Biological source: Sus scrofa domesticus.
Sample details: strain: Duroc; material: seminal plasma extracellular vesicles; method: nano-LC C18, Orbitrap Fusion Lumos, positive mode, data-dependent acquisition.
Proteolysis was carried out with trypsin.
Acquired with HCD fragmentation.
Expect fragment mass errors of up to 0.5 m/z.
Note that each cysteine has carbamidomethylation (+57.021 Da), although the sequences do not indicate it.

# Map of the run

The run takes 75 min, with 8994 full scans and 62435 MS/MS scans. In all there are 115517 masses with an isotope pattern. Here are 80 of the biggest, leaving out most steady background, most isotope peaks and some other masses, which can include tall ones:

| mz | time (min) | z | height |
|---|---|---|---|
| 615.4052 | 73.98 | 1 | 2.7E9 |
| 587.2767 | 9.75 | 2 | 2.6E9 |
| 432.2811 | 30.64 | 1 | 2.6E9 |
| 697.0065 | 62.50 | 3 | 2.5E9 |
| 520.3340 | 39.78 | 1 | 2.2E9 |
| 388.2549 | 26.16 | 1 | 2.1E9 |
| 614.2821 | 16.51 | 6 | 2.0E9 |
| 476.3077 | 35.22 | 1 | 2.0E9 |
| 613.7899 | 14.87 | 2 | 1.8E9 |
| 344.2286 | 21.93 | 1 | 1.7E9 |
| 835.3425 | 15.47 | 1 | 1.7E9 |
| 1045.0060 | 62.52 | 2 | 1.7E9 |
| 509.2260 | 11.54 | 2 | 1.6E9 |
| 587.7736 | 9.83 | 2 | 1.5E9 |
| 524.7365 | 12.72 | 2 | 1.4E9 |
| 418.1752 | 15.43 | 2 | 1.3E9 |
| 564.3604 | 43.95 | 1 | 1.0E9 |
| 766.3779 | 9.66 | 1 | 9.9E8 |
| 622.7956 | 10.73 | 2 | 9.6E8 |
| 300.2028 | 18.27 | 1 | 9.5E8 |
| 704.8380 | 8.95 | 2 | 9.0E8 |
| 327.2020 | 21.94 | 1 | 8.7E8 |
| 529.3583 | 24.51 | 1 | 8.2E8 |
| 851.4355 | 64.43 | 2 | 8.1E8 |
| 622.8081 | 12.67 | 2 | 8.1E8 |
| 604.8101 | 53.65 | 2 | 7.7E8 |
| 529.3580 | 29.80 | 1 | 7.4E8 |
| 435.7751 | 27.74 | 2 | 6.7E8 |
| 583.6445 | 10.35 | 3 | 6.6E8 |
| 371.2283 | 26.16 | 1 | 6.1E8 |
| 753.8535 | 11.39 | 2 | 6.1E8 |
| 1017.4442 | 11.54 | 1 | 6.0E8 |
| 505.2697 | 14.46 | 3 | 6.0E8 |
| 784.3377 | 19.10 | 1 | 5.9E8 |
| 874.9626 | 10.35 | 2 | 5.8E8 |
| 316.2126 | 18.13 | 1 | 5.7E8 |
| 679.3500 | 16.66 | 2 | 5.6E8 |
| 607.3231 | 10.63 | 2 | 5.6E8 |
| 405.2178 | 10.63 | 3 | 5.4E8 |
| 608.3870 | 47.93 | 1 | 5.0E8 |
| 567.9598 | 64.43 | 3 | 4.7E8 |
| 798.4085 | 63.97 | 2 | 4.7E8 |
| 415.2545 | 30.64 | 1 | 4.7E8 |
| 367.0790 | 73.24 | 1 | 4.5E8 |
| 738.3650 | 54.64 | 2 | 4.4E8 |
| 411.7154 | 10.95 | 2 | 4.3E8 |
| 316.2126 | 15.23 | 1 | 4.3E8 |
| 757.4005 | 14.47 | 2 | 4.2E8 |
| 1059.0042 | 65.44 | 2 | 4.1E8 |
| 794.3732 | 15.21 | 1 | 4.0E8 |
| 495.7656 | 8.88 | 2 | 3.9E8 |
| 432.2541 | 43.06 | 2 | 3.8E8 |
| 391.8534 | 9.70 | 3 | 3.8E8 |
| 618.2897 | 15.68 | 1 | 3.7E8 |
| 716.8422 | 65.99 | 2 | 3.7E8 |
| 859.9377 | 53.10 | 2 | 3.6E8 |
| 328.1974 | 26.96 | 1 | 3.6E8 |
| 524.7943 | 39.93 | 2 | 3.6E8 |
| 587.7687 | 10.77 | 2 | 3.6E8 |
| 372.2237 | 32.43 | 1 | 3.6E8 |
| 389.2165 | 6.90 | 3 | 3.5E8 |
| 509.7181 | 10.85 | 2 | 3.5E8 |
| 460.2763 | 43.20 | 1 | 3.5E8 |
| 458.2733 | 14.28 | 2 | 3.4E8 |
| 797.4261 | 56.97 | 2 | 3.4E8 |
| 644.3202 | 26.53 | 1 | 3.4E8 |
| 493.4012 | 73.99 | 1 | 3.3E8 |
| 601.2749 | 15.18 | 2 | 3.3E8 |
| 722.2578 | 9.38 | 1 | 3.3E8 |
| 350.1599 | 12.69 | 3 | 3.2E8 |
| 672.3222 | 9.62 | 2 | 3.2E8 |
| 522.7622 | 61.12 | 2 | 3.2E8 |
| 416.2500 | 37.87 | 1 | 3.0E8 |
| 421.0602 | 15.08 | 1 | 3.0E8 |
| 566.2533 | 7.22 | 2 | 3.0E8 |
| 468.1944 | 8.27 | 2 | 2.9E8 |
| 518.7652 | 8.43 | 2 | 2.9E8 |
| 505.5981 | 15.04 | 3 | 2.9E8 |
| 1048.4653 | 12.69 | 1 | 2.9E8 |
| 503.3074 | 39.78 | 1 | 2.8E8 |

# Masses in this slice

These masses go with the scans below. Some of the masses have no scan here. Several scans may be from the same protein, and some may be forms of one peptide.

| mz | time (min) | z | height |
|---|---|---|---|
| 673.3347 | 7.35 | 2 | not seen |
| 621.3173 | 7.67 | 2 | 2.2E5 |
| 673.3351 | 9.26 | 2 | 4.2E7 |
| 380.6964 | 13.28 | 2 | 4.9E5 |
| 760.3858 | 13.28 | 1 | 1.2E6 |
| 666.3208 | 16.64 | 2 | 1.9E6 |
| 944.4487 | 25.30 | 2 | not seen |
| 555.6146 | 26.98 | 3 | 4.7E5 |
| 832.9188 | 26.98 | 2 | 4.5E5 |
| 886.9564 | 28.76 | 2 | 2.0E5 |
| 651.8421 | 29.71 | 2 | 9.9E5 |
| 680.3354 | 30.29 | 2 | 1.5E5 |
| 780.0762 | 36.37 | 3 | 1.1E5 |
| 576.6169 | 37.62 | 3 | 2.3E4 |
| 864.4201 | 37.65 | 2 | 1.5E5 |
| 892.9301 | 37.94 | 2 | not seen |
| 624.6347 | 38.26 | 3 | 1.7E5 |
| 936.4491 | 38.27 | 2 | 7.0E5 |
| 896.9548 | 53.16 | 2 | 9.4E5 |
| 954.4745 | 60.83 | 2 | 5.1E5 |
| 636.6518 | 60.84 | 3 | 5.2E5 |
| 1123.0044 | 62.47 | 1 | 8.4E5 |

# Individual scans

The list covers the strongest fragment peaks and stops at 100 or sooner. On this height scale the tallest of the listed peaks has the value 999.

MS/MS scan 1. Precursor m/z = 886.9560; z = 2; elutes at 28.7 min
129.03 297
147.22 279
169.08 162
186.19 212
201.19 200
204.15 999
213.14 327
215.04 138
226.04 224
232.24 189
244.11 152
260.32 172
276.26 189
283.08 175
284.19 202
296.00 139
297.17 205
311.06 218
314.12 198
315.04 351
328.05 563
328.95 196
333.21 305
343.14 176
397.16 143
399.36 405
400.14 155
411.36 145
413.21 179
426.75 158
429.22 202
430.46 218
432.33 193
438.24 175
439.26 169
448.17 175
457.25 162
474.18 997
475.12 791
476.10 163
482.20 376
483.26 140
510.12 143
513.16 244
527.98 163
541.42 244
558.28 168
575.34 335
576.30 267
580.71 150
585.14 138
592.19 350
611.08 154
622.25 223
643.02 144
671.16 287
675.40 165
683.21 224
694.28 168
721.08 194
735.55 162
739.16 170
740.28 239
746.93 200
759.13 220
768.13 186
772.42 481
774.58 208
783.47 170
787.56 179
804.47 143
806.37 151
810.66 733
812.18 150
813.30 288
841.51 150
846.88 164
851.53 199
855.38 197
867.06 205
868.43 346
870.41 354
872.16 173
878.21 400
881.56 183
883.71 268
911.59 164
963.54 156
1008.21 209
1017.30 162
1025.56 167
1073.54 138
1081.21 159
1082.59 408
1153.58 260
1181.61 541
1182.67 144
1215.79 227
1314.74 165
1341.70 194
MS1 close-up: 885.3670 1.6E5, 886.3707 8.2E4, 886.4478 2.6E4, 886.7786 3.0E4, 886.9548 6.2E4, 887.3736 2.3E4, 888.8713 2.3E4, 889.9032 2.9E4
Potential peptides: {"AQDRIVEVNGVCVEGK": "99%"}
Source protein: Na(+)/H(+) exchange regulatory cofactor NHE-RF (NHERF1, A0A4X1SHQ2)
Annotation: 147.22 (y1) | 186.19 (y2-H2O) | 204.15 (y2) | 297.17 (b3-H2O) | 315.04 (b3) | 333.21 (y3) | 432.33 (y4) | 592.19 (y5) | 787.56 (y14 2+) | 851.53 (y15 2+) | 878.21 (precursor-H2O 2+) | 911.59 (b8) | 1025.56 (b9) | 1073.54 (y10-NH3) | 1082.59 (b10) | 1181.61 (b11) | 1182.67 (b11 isotope) | 1341.70 (b12)

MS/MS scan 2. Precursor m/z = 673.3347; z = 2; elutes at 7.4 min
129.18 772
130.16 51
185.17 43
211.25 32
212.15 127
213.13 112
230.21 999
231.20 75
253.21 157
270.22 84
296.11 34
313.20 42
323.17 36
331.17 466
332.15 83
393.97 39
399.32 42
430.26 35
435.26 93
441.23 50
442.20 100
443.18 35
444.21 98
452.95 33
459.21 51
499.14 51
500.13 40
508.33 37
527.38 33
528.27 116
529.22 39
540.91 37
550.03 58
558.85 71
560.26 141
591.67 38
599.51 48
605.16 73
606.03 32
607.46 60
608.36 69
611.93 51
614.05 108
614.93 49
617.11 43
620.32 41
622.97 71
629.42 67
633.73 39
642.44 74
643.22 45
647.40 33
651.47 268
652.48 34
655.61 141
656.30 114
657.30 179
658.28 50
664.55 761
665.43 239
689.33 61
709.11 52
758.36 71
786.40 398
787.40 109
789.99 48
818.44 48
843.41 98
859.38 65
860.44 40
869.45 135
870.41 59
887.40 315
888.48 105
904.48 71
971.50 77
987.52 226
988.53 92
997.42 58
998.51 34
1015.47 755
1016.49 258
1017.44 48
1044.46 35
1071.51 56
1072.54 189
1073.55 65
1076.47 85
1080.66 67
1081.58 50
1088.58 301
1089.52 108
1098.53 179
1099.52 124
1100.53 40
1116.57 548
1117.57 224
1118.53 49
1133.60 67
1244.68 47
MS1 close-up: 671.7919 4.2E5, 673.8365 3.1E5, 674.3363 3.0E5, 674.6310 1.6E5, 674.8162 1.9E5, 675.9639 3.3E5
Potential peptides: {"ESGGAGPSRSERR": "60%", "MGWEPKGTQSPK": "5%"}
Source protein: Zinc finger protein 444 (ZNF444, A0A8D2A602), if the peptide is right
Annotation (best match): 331.17 (y2) | 441.23 (b6-H2O) | 442.20 (y3-H2O) | 459.21 (b6) | 664.55 (precursor-H2O 2+) | 869.45 (y7-H2O) | 887.40 (y7) | 888.48 (y7 isotope) | 1015.47 (y9) | 1016.49 (y9 isotope) | 1072.54 (y10) | 1073.55 (y10 isotope)

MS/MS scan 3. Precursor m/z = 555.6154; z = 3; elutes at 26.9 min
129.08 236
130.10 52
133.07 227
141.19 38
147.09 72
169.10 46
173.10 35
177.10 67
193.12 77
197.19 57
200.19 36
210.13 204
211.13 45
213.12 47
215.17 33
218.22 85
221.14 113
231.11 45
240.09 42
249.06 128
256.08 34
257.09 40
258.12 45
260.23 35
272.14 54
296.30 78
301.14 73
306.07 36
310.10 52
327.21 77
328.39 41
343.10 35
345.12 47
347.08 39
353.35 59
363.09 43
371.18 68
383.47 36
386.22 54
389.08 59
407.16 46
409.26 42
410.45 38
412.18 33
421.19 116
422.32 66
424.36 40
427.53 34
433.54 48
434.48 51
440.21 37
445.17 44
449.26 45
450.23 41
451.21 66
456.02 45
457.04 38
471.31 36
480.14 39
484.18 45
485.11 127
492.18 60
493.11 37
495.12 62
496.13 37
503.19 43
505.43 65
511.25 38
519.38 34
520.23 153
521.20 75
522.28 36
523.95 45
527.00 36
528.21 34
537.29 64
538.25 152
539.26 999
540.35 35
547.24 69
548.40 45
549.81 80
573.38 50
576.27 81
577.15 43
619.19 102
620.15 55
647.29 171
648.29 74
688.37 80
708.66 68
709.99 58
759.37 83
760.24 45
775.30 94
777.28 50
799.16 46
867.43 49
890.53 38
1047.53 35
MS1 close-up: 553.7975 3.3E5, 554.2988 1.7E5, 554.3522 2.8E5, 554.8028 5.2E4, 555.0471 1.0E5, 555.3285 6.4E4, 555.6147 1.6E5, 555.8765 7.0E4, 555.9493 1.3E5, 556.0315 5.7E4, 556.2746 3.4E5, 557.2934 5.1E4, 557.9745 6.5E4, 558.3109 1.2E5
Potential peptides: {"[-17.0265]-QHGDVVSAIKAGGDEAK": "99%"}
Source protein: Na(+)/H(+) exchange regulatory cofactor NHE-RF (NHERF1, A0A4X1SHQ2)
Annotation: 129.08 (y1-H2O) | 147.09 (y1) | 218.22 (y2) | 221.14 (a2) | 231.11 (b2-H2O) | 249.06 (b2) | 306.07 (b3) | 347.08 (y3) | 421.19 (b4) | 503.19 (b5-NH3) | 520.23 (b5) | 549.81 (precursor-H2O 3+) | 576.27 (y6) | 619.19 (b6) | 620.15 (b6 isotope) | 647.29 (y7) | 648.29 (y7 isotope) | 688.37 (b7-H2O) | 759.37 (b8-H2O) | 760.24 (b8-H2O isotope) | 775.30 (y8)

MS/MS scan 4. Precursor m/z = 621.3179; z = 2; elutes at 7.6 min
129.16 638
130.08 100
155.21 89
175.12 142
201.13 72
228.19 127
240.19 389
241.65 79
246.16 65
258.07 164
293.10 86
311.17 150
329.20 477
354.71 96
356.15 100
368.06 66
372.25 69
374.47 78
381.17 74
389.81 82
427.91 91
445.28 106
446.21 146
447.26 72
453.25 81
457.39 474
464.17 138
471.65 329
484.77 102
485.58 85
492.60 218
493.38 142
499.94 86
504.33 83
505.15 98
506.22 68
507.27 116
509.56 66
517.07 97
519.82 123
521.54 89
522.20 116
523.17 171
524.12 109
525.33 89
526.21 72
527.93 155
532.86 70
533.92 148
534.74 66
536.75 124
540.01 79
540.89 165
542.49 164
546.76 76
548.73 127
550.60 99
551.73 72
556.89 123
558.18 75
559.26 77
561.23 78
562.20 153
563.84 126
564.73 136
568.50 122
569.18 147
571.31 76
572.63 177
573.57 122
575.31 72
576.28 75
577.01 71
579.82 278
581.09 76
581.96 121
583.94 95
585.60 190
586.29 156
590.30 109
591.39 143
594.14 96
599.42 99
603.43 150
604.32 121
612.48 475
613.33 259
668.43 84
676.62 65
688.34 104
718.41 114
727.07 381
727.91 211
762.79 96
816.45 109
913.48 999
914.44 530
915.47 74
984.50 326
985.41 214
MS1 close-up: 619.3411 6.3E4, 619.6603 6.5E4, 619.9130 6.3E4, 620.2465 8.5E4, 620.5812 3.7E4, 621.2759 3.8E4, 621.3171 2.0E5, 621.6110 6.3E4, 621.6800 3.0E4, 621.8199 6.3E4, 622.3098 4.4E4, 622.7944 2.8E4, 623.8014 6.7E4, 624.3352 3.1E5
Potential peptides: {"EKAPGAGQQEAR": "95%"}
Source protein: Brain enriched myelin associated protein 1 (BCAS1, A0A8D1PAP9)
Annotation: 175.12 (y1) | 228.19 (y2-H2O) | 240.19 (b2-H2O) | 246.16 (y2) | 258.07 (b2) | 311.17 (b3-H2O) | 329.20 (b3) | 457.39 (y9 2+) | 556.89 (y11 2+) | 612.48 (precursor-H2O 2+) | 688.34 (y6) | 816.45 (y8) | 913.48 (y9) | 914.44 (y9 isotope) | 984.50 (y10) | 985.41 (y10 isotope)

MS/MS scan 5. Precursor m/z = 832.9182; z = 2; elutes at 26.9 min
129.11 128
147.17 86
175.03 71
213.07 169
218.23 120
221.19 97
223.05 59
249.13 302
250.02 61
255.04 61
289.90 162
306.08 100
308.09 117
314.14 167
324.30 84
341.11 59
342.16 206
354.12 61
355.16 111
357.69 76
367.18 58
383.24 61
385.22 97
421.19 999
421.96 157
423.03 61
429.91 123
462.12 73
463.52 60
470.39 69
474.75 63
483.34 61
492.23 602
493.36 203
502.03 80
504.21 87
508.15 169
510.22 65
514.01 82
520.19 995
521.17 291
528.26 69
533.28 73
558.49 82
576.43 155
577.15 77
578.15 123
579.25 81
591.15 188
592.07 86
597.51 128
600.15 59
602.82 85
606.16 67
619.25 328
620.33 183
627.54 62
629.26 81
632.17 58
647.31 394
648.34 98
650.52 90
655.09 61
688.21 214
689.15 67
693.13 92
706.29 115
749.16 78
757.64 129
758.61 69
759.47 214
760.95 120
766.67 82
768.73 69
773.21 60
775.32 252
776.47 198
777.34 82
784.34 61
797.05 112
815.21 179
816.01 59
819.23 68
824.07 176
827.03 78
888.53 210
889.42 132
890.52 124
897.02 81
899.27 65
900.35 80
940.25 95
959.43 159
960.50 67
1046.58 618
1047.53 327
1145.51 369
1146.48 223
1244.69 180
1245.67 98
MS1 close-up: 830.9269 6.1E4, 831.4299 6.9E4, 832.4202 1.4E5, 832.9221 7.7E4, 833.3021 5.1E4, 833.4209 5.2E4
The same neutral mass as scan 3, at another charge and at about the same time. The peaks in common include scan 3's b3, b4, b5, b6, y1, y2, y7 and y8.
Potential peptides: {"[-17.0265]-QHGDVVSAIKAGGDEAK": "99%"}
Source protein: Na(+)/H(+) exchange regulatory cofactor NHE-RF (NHERF1, A0A4X1SHQ2)
Annotation: 129.11 (y1-H2O) | 147.17 (y1) | 218.23 (y2) | 221.19 (a2) | 249.13 (b2) | 306.08 (b3) | 421.19 (b4) | 462.12 (y4) | 492.23 (a5) | 520.19 (b5) | 521.17 (b5 isotope) | 619.25 (b6) | 629.26 (y7-H2O) | 647.31 (y7) | 648.34 (y7 isotope) | 706.29 (b7) | 775.32 (y8) | 824.07 (precursor-H2O 2+) | 888.53 (y9) | 889.42 (y9 isotope) | 959.43 (y10) | 960.50 (y10 isotope) | 1046.58 (y11) | 1047.53 (y11 isotope) | 1145.51 (y12) | 1146.48 (y12 isotope) | 1244.69 (y13) | 1245.67 (y13 isotope)

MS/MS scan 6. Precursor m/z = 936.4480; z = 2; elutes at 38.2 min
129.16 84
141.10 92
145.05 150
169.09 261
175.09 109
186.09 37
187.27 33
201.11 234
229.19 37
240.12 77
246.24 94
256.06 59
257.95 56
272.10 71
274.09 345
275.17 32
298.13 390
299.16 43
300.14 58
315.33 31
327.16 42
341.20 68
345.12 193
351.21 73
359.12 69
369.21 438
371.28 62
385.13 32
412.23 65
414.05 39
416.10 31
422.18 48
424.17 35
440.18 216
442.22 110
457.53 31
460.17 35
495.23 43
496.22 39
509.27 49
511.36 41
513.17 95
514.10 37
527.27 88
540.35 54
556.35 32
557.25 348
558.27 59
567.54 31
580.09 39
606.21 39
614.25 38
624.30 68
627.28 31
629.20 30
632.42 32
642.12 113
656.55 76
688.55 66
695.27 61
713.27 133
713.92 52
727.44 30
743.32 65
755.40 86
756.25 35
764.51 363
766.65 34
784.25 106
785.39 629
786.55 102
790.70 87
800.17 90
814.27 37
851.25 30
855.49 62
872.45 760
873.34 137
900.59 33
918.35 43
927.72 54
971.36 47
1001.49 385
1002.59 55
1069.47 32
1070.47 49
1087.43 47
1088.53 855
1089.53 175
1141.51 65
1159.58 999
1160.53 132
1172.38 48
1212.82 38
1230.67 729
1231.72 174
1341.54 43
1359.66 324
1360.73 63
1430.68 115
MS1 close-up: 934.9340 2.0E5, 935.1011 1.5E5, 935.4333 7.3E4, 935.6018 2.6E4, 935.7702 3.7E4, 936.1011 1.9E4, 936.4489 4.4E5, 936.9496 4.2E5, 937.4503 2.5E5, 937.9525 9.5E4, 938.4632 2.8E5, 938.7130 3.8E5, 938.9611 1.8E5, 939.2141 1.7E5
Potential peptides: {"SGEAPAEAASESPMPTLAR": "99%"}
Source protein: Na(+)/H(+) exchange regulatory cofactor NHE-RF (NHERF1, A0A4X1SHQ2)
Annotation: 145.05 (b2) | 175.09 (y1) | 229.19 (y2-NH3) | 246.24 (y2) | 256.06 (b3-H2O) | 274.09 (b3) | 327.16 (b4-H2O) | 341.20 (y3-H2O) | 345.12 (b4) | 359.12 (y3) | 424.17 (b5-H2O) | 442.22 (b5) | 460.17 (y4) | 495.23 (b6-H2O) | 513.17 (b6) | 514.10 (b6 isotope) | 540.35 (y5-NH3) | 557.25 (y5) | 558.27 (y5 isotope) | 614.25 (a7) | 624.30 (b7-H2O) | 642.12 (b7) | 695.27 (b8-H2O) | 713.27 (b8) | 755.40 (y15-H2O 2+) | 764.51 (y15 2+) | 784.25 (b9) | 785.39 (y7) | 786.55 (y7 isotope) | 800.17 (y16 2+) | 872.45 (y8) | 873.34 (y8 isotope) | 1001.49 (y9) | 1002.59 (y9 isotope) | 1069.47 (b12-H2O) | 1070.47 (y10-H2O) | 1087.43 (b12) | 1088.53 (y10) | 1089.53 (y10 isotope) | 1141.51 (y11-H2O) | 1159.58 (y11) | 1160.53 (y11 isotope) | 1230.67 (y12) | 1231.72 (y12 isotope) | 1341.54 (y13-H2O) | 1359.66 (y13) | 1360.73 (y13 isotope) | 1430.68 (y14)

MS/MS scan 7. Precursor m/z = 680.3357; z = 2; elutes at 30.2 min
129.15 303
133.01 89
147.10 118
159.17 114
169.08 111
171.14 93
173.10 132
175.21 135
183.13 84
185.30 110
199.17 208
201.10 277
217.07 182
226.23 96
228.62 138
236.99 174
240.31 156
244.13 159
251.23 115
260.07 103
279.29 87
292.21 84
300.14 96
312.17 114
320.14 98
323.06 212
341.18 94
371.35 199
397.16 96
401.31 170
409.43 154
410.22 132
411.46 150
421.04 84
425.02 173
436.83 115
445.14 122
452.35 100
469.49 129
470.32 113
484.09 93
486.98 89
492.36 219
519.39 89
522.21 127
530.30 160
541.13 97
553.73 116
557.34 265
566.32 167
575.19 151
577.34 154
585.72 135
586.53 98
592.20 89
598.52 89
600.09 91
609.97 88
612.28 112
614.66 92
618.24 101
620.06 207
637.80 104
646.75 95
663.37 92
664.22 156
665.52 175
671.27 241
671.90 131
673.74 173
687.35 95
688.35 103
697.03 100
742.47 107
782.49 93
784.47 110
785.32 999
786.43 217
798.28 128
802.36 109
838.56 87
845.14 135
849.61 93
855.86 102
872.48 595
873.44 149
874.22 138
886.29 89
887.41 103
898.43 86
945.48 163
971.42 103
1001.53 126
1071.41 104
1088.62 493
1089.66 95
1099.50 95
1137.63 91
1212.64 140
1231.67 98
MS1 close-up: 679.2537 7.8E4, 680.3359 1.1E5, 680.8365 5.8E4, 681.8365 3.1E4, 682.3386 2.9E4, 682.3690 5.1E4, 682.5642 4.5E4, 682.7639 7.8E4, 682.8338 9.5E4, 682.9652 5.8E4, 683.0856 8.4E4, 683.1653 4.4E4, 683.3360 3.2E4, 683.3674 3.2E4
Compared with scan 6, the neutral mass is about 512.22 Da lighter. The peaks in common include that scan's y1, y5, y8, y9 and y10. Moved by the same mass: that scan's b8 to 201.10 (b2 here), b12 to 575.19 (b6 here).
Potential peptides: {"EAASESPMPTLAR": "99%"}
Source protein: Na(+)/H(+) exchange regulatory cofactor NHE-RF (NHERF1, A0A4X1SHQ2)
Annotation: 173.10 (a2) | 175.21 (y1) | 183.13 (b2-H2O) | 201.10 (b2) | 244.13 (a3) | 341.18 (b4-H2O) | 557.34 (y5) | 575.19 (b6) | 688.35 (y6) | 785.32 (y7 or b8-H2O) | 872.48 (y8) | 873.44 (y8 isotope) | 1001.53 (y9) | 1088.62 (y10) | 1089.66 (y10 isotope) | 1212.64 (y12-H2O)

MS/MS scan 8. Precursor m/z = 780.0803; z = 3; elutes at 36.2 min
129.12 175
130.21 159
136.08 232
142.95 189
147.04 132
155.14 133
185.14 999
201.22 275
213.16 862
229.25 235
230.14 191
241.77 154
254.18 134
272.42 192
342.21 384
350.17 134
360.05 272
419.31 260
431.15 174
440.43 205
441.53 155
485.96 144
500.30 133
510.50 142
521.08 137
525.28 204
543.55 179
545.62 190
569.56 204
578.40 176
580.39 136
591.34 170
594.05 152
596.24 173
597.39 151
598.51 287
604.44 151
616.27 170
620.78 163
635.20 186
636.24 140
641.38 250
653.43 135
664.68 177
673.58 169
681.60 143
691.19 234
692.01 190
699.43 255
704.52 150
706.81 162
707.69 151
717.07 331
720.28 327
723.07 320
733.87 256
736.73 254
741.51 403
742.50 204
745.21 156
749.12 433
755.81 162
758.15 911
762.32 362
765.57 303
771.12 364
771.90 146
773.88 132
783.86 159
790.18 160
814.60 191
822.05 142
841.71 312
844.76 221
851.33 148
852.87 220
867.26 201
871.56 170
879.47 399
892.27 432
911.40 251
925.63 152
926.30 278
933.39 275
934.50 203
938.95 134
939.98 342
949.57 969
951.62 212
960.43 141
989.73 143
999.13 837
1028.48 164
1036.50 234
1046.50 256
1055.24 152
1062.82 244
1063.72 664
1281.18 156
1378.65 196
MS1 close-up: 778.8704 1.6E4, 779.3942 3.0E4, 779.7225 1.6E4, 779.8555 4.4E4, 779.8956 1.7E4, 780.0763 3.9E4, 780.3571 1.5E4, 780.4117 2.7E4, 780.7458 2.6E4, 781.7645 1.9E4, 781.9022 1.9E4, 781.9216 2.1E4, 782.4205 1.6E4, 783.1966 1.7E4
Potential peptides: {"IVEVN[+0.9840]GVCVEGKQHGDVVSAIK": "95%"}
Source protein: Na(+)/H(+) exchange regulatory cofactor NHE-RF (NHERF1, A0A4X1SHQ2)
Annotation: 129.12 (y1-H2O) | 147.04 (y1) | 185.14 (a2) | 213.16 (b2) | 342.21 (b3) | 500.30 (y5-NH3) | 591.34 (y11 2+) | 596.24 (b6-NH3) | 616.27 (y6) | 733.87 (y14 2+) | 892.27 (y17 2+) | 911.40 (b17 2+) | 925.63 (y9) | 949.57 (y18 2+) | 999.13 (y19 2+) | 1036.50 (y10-NH3) | 1063.72 (y20 2+)

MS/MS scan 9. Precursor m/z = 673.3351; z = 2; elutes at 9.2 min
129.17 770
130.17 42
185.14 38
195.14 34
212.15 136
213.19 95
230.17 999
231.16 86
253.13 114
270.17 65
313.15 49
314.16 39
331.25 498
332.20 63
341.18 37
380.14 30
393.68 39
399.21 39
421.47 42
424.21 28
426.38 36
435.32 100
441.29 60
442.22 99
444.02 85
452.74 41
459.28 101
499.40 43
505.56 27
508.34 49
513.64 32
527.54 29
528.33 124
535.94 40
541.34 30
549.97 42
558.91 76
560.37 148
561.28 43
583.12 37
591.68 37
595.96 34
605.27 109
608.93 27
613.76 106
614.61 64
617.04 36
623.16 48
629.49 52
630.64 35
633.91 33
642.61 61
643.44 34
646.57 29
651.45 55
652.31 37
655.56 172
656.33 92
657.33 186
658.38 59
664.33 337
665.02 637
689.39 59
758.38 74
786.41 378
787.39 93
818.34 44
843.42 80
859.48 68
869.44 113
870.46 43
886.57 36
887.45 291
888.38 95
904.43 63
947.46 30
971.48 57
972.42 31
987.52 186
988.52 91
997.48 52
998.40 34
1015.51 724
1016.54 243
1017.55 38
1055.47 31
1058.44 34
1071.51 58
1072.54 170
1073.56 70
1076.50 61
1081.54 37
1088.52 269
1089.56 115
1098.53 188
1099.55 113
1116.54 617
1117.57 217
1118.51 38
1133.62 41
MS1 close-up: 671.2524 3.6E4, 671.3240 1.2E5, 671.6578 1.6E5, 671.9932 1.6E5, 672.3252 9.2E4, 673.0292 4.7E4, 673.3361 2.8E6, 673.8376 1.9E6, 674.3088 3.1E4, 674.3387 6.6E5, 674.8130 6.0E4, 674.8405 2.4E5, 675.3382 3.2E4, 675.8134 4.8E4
Potential peptides: {"ESGGAGPSRSERR": "45%"}
Source protein: Zinc finger protein 444 (ZNF444, A0A8D2A602), if the peptide is right
Annotation: 331.25 (y2) | 442.22 (y3-H2O) | 459.28 (b6) | 664.33 (precursor-H2O 2+) | 869.44 (y7-H2O or b10-NH3) | 887.45 (y7) | 888.38 (y7 isotope) | 1015.51 (y9) | 1016.54 (y9 isotope) | 1072.54 (y10) | 1073.56 (y10 isotope)

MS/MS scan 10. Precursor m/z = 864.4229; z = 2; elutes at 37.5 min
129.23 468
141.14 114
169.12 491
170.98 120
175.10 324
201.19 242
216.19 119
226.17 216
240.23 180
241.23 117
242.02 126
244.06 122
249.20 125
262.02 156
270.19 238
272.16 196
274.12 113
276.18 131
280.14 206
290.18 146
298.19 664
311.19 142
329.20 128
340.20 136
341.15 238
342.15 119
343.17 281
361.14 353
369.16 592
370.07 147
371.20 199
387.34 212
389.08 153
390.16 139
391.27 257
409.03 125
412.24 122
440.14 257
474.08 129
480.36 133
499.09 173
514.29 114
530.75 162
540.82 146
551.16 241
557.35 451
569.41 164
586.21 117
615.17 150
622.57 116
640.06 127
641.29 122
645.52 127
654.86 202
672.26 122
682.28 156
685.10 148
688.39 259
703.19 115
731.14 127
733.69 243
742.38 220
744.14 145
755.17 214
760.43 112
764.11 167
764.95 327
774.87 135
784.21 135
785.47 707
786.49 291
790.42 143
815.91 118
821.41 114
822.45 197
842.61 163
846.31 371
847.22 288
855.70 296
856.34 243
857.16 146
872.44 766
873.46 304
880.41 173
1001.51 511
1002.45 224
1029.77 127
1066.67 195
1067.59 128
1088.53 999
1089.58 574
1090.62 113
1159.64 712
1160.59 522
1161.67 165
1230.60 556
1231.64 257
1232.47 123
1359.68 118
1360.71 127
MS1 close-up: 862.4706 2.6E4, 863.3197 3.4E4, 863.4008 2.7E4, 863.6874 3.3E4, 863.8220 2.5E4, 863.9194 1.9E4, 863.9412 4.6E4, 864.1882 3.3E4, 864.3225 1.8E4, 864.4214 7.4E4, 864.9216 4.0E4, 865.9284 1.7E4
Relative to scan 6, the neutral mass is about 144.05 Da lighter. The peaks in common include scan 6's y5, y7, y8, y9, y10, y11, y12 and y13. Shifted by that mass: that scan's b4 to 201.19 (b2 here), b5 to 298.19 (b3 here), b6 to 369.16 (b4 here).
Potential peptides: {"EAPAEAASESPMPTLAR": "99%"}
Source protein: Na(+)/H(+) exchange regulatory cofactor NHE-RF (NHERF1, A0A4X1SHQ2)
Annotation: 175.10 (y1) | 201.19 (b2) | 270.19 (a3) | 280.14 (b3-H2O) | 298.19 (b3) | 341.15 (a4 or y3-H2O) | 369.16 (b4) | 370.07 (b4 isotope) | 551.16 (b6-H2O) | 557.35 (y5) | 688.39 (y6) | 785.47 (y7) | 786.49 (y7 isotope) | 855.70 (precursor-H2O 2+) | 856.34 (b9) | 857.16 (b9 isotope) | 872.44 (y8) | 873.46 (y8 isotope) | 1001.51 (y9) | 1002.45 (y9 isotope) | 1088.53 (y10) | 1089.58 (y10 isotope) | 1159.64 (y11) | 1160.59 (y11 isotope) | 1230.60 (y12) | 1231.64 (y12 isotope) | 1359.68 (y13)

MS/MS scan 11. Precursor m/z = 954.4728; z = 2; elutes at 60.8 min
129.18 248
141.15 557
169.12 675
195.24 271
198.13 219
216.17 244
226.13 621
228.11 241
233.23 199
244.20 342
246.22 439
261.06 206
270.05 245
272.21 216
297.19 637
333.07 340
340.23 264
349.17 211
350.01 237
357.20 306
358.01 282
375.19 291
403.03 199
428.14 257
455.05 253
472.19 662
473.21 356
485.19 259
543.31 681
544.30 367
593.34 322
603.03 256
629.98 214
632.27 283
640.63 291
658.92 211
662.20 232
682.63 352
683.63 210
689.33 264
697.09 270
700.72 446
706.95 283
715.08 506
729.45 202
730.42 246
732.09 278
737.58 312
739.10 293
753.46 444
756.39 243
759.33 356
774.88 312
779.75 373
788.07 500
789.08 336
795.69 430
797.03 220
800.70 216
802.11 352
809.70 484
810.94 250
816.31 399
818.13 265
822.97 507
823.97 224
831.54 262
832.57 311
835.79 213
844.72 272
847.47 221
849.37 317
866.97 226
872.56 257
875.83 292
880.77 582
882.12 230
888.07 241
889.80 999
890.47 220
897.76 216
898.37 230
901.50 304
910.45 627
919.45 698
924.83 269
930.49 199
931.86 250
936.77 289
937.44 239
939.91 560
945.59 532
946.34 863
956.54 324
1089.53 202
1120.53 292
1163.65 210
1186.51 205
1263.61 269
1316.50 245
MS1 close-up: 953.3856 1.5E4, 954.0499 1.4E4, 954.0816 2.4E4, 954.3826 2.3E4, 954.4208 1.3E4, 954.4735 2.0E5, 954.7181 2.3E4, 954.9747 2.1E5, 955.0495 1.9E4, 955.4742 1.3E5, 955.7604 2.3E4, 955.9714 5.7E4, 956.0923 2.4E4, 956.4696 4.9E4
Potential peptides: {"APQMDWSKKNELFSNL": "98%"}
Source protein: Na(+)/H(+) exchange regulatory cofactor NHE-RF (NHERF1, A0A4X1SHQ2)
Annotation: 141.15 (a2) | 169.12 (b2) | 228.11 (y2-H2O) | 246.22 (y2) | 297.19 (b3) | 333.07 (y3) | 428.14 (b4) | 543.31 (b5) | 593.34 (y5) | 729.45 (b6) | 816.31 (b7) | 945.59 (precursor-H2O 2+) | 1186.51 (b10)

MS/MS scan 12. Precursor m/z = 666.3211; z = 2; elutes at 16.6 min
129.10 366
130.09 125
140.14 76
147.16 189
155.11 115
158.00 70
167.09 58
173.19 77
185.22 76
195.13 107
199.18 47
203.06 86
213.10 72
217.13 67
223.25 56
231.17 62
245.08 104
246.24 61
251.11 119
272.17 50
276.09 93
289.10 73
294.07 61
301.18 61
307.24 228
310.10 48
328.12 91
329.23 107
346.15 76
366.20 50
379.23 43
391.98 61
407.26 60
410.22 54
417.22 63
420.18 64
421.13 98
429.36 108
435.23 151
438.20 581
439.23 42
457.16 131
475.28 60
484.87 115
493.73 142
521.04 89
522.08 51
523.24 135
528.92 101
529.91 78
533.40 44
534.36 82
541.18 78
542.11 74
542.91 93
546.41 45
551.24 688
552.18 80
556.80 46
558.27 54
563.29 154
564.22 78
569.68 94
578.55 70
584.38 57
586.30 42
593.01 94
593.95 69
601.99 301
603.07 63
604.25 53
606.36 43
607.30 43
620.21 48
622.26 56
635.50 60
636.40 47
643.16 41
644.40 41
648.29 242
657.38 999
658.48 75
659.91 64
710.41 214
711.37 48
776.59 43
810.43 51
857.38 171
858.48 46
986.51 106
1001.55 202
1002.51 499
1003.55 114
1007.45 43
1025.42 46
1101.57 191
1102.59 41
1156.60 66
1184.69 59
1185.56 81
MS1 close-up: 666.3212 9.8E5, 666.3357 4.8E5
Potential peptides: {"ETDEFFKKCK": "99%"}
Source protein: Na(+)/H(+) exchange regulatory cofactor NHE-RF (NHERF1, A0A4X1SHQ2)
Annotation: 129.10 (y1-H2O) | 147.16 (y1) | 203.06 (a2) | 213.10 (b2-H2O) | 231.17 (b2) | 289.10 (y2-H2O) | 307.24 (y2) | 328.12 (b3-H2O) | 346.15 (b3) | 417.22 (y3-H2O) | 429.36 (y6 2+) | 435.23 (y3) | 457.16 (b4-H2O) | 475.28 (b4) | 484.87 (y7-H2O 2+) | 493.73 (y7 2+) | 546.41 (y4-NH3) | 551.24 (y8 2+) | 563.29 (y4) | 601.99 (y9 2+) | 622.26 (b5) | 657.38 (precursor-H2O 2+) | 710.41 (y5) | 711.37 (y5 isotope) | 857.38 (y6) | 858.48 (y6 isotope) | 986.51 (y7) | 1007.45 (b8-H2O) | 1025.42 (b8) | 1101.57 (y8) | 1102.59 (y8 isotope) | 1185.56 (b9)

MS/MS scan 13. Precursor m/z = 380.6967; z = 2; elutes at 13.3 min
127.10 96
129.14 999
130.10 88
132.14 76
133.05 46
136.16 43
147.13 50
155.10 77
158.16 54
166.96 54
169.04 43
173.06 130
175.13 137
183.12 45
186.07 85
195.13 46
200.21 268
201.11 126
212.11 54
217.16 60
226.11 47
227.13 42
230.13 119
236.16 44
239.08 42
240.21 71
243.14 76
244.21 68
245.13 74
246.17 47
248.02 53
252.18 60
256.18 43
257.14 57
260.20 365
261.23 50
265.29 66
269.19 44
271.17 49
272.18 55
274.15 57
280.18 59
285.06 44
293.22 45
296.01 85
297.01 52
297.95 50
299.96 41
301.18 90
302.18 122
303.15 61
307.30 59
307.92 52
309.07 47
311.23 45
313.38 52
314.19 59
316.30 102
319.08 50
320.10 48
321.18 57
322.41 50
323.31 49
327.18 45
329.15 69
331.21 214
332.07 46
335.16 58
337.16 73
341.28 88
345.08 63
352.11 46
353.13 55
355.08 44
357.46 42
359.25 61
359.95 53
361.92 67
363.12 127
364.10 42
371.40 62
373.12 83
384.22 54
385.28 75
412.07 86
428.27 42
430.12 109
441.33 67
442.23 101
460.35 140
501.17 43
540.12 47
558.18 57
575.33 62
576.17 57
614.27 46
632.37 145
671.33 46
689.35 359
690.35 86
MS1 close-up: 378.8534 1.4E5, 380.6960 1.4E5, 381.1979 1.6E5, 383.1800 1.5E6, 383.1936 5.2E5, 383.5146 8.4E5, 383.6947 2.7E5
Potential peptides: {"AGGDEAKL": "99%"}
Source protein: Na(+)/H(+) exchange regulatory cofactor NHE-RF (NHERF1, A0A4X1SHQ2)
Annotation: 129.14 (b2) | 132.14 (y1) | 186.07 (b3) | 260.20 (y2) | 301.18 (b4) | 331.21 (y3) | 412.07 (b5-H2O) | 430.12 (b5) | 442.23 (y4-H2O) | 460.35 (y4) | 501.17 (b6) | 575.33 (y5) | 632.37 (y6) | 671.33 (y7-H2O) | 689.35 (y7) | 690.35 (y7 isotope)

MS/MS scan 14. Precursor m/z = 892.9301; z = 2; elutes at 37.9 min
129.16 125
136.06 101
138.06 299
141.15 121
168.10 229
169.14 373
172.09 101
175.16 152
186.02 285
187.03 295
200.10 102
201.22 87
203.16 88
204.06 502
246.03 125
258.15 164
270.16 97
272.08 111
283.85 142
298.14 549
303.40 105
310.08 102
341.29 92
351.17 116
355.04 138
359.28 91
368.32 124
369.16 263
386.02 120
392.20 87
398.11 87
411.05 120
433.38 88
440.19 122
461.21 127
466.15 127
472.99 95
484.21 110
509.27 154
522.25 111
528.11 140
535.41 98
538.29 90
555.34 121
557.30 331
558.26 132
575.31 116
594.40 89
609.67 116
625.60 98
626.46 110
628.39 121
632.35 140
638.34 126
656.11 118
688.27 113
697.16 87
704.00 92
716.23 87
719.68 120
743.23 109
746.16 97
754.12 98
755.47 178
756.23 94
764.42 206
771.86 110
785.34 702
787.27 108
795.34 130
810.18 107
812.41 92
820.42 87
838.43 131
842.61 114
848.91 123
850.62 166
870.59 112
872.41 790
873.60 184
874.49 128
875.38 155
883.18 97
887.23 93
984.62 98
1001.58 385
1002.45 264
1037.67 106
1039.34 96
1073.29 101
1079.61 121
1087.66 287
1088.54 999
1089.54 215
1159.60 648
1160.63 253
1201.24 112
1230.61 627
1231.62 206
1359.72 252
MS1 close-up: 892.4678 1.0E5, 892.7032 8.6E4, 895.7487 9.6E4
Against scan 10, the neutral mass is about 57.01 Da heavier. The peaks in common include that scan's y6, y7, y8, y9, y10, y11, y12 and y13. Shifted by that mass: scan 10's b2 to 258.15 (b3 here), b3 to 355.04 (b4 here).
Potential peptides: {"GEAPAEAASESPMPTLAR": "99%"}
Source protein: Na(+)/H(+) exchange regulatory cofactor NHE-RF (NHERF1, A0A4X1SHQ2)
Annotation: 169.14 (b2-H2O) | 175.16 (y1) | 187.03 (b2) | 246.03 (y2) | 258.15 (b3) | 355.04 (b4) | 359.28 (y3) | 398.11 (a5) | 555.34 (b6) | 557.30 (y5) | 558.26 (y5 isotope) | 688.27 (y6) | 764.42 (y15 2+) | 785.34 (y7) | 872.41 (y8) | 873.60 (y8 isotope) | 1001.58 (y9) | 1002.45 (y9 isotope) | 1088.54 (y10) | 1089.54 (y10 isotope) | 1159.60 (y11) | 1160.63 (y11 isotope) | 1230.61 (y12) | 1231.62 (y12 isotope) | 1359.72 (y13)

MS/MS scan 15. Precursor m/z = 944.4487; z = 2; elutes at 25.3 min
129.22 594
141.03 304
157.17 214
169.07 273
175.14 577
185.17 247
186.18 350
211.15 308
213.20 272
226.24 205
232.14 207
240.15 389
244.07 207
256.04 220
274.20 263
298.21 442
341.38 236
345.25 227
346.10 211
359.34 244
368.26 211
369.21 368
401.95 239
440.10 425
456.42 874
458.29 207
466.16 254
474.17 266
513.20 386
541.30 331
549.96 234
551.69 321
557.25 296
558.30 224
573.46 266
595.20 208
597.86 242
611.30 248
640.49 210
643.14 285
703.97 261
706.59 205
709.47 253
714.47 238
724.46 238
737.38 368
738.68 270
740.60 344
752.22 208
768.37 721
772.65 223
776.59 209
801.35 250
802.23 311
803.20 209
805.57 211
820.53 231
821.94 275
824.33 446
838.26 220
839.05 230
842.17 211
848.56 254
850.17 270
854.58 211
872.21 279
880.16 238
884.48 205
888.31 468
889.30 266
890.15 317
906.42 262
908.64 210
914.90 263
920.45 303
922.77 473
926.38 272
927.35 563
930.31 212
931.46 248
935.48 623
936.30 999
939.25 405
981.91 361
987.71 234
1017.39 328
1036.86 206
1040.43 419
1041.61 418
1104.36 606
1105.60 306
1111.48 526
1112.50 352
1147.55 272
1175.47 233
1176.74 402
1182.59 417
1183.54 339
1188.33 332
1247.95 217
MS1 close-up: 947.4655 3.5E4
Against scan 6, the neutral mass is about 16.00 Da heavier. Shared peaks include scan 6's b3, b4, b6, y1, y3 and y5. Moved by the same mass: scan 6's y7 to 801.35, y8 to 888.31, y9 to 1017.39, y10 to 1104.36, y11 to 1175.47.
Potential peptides: {"SGEAPAEAASESPM[+15.9949]PTLAR": "98%"}
Source protein: Na(+)/H(+) exchange regulatory cofactor NHE-RF (NHERF1, A0A4X1SHQ2)
Annotation: 175.14 (y1) | 256.04 (b3-H2O) | 274.20 (b3) | 345.25 (b4) | 359.34 (y3) | 513.20 (b6) | 557.25 (y5) | 801.35 (y7) | 888.31 (y8) | 889.30 (y8 isotope) | 935.48 (precursor-H2O 2+) | 1017.39 (y9) | 1104.36 (y10) | 1175.47 (y11)

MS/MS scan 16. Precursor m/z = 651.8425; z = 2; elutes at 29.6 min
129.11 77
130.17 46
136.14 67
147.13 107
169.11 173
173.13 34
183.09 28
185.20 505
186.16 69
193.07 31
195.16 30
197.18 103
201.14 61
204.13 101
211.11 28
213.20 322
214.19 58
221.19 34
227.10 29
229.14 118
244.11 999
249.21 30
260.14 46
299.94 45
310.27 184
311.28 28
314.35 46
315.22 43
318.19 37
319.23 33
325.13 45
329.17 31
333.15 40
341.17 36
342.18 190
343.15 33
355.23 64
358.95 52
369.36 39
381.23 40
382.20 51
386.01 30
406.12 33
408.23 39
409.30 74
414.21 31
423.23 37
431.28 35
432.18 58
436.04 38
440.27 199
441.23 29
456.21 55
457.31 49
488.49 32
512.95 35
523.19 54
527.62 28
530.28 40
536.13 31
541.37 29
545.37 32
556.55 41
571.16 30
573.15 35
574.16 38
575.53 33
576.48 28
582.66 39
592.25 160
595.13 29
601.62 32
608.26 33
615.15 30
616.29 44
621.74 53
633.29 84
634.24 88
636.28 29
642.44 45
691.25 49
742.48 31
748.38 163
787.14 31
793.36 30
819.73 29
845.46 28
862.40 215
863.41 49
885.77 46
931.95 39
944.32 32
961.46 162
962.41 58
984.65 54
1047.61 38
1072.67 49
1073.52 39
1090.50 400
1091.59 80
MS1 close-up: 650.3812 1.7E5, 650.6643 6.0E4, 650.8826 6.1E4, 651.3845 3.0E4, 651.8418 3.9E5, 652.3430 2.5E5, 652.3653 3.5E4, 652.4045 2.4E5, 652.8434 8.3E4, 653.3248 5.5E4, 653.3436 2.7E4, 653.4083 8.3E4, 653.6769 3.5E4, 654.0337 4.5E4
Against scan 1, this peptide measures about 470.23 Da lighter. Shared peaks include that scan's y1, y2, y3 and y5.
Potential peptides: {"IVEVNGVCVEGK": "99%"}
Source protein: Na(+)/H(+) exchange regulatory cofactor NHE-RF (NHERF1, A0A4X1SHQ2)
Annotation: 129.11 (y1-H2O) | 147.13 (y1) | 185.20 (a2) | 195.16 (b2-H2O) | 204.13 (y2) | 213.20 (b2) | 333.15 (y3) | 342.18 (b3) | 414.21 (y4-H2O) | 423.23 (b4-H2O) | 592.25 (y5) | 691.25 (y6) | 748.38 (y7) | 862.40 (y8) | 863.41 (y8 isotope) | 961.46 (y9) | 962.41 (y9 isotope) | 1090.50 (y10) | 1091.59 (y10 isotope)

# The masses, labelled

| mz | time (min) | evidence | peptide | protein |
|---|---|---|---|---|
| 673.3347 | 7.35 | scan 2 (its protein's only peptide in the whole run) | ESGGAGPSRSERR (uncertain) | ZNF444, if the peptide is right (rests on one peptide) |
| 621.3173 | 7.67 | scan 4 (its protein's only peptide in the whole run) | EKAPGAGQQEAR | BCAS1 (rests on one peptide) |
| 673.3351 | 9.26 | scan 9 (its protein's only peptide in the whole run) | ESGGAGPSRSERR (only a guess) | ZNF444, if the peptide is right (rests on one peptide) |
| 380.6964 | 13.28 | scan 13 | AGGDEAKL | NHERF1 |
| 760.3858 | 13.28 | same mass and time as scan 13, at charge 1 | AGGDEAKL | NHERF1 |
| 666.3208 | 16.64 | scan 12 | ETDEFFKKCK | NHERF1 |
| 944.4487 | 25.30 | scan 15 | SGEAPAEAASESPM[+15.9949]PTLAR | NHERF1 |
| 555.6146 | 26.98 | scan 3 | [-17.0265]-QHGDVVSAIKAGGDEAK | NHERF1 |
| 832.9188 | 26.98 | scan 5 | [-17.0265]-QHGDVVSAIKAGGDEAK | NHERF1 |
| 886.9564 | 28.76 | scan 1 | AQDRIVEVNGVCVEGK | NHERF1 |
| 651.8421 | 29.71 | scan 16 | IVEVNGVCVEGK | NHERF1 |
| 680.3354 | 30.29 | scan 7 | EAASESPMPTLAR | NHERF1 |
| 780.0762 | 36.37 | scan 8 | IVEVN[+0.9840]GVCVEGKQHGDVVSAIK | NHERF1 |
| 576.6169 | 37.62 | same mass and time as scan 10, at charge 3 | EAPAEAASESPMPTLAR | NHERF1 |
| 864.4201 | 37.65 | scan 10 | EAPAEAASESPMPTLAR | NHERF1 |
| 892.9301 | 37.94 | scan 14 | GEAPAEAASESPMPTLAR | NHERF1 |
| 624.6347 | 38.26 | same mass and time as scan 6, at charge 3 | SGEAPAEAASESPMPTLAR | NHERF1 |
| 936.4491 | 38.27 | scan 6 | SGEAPAEAASESPMPTLAR | NHERF1 |
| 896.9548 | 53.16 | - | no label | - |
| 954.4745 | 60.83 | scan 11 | APQMDWSKKNELFSNL | NHERF1 |
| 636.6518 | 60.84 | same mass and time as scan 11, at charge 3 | APQMDWSKKNELFSNL | NHERF1 |
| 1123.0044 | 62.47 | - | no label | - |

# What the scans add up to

- Scans 1, 3, 5, 6, 7, 8, 10, 11, 12, 13, 14, 15 and 16: 11 peptides of Na(+)/H(+) exchange regulatory cofactor NHE-RF (NHERF1, A0A4X1SHQ2). These scans cover residues 202-235, 241-250, 276-294 and 350-365 of its 365 residues.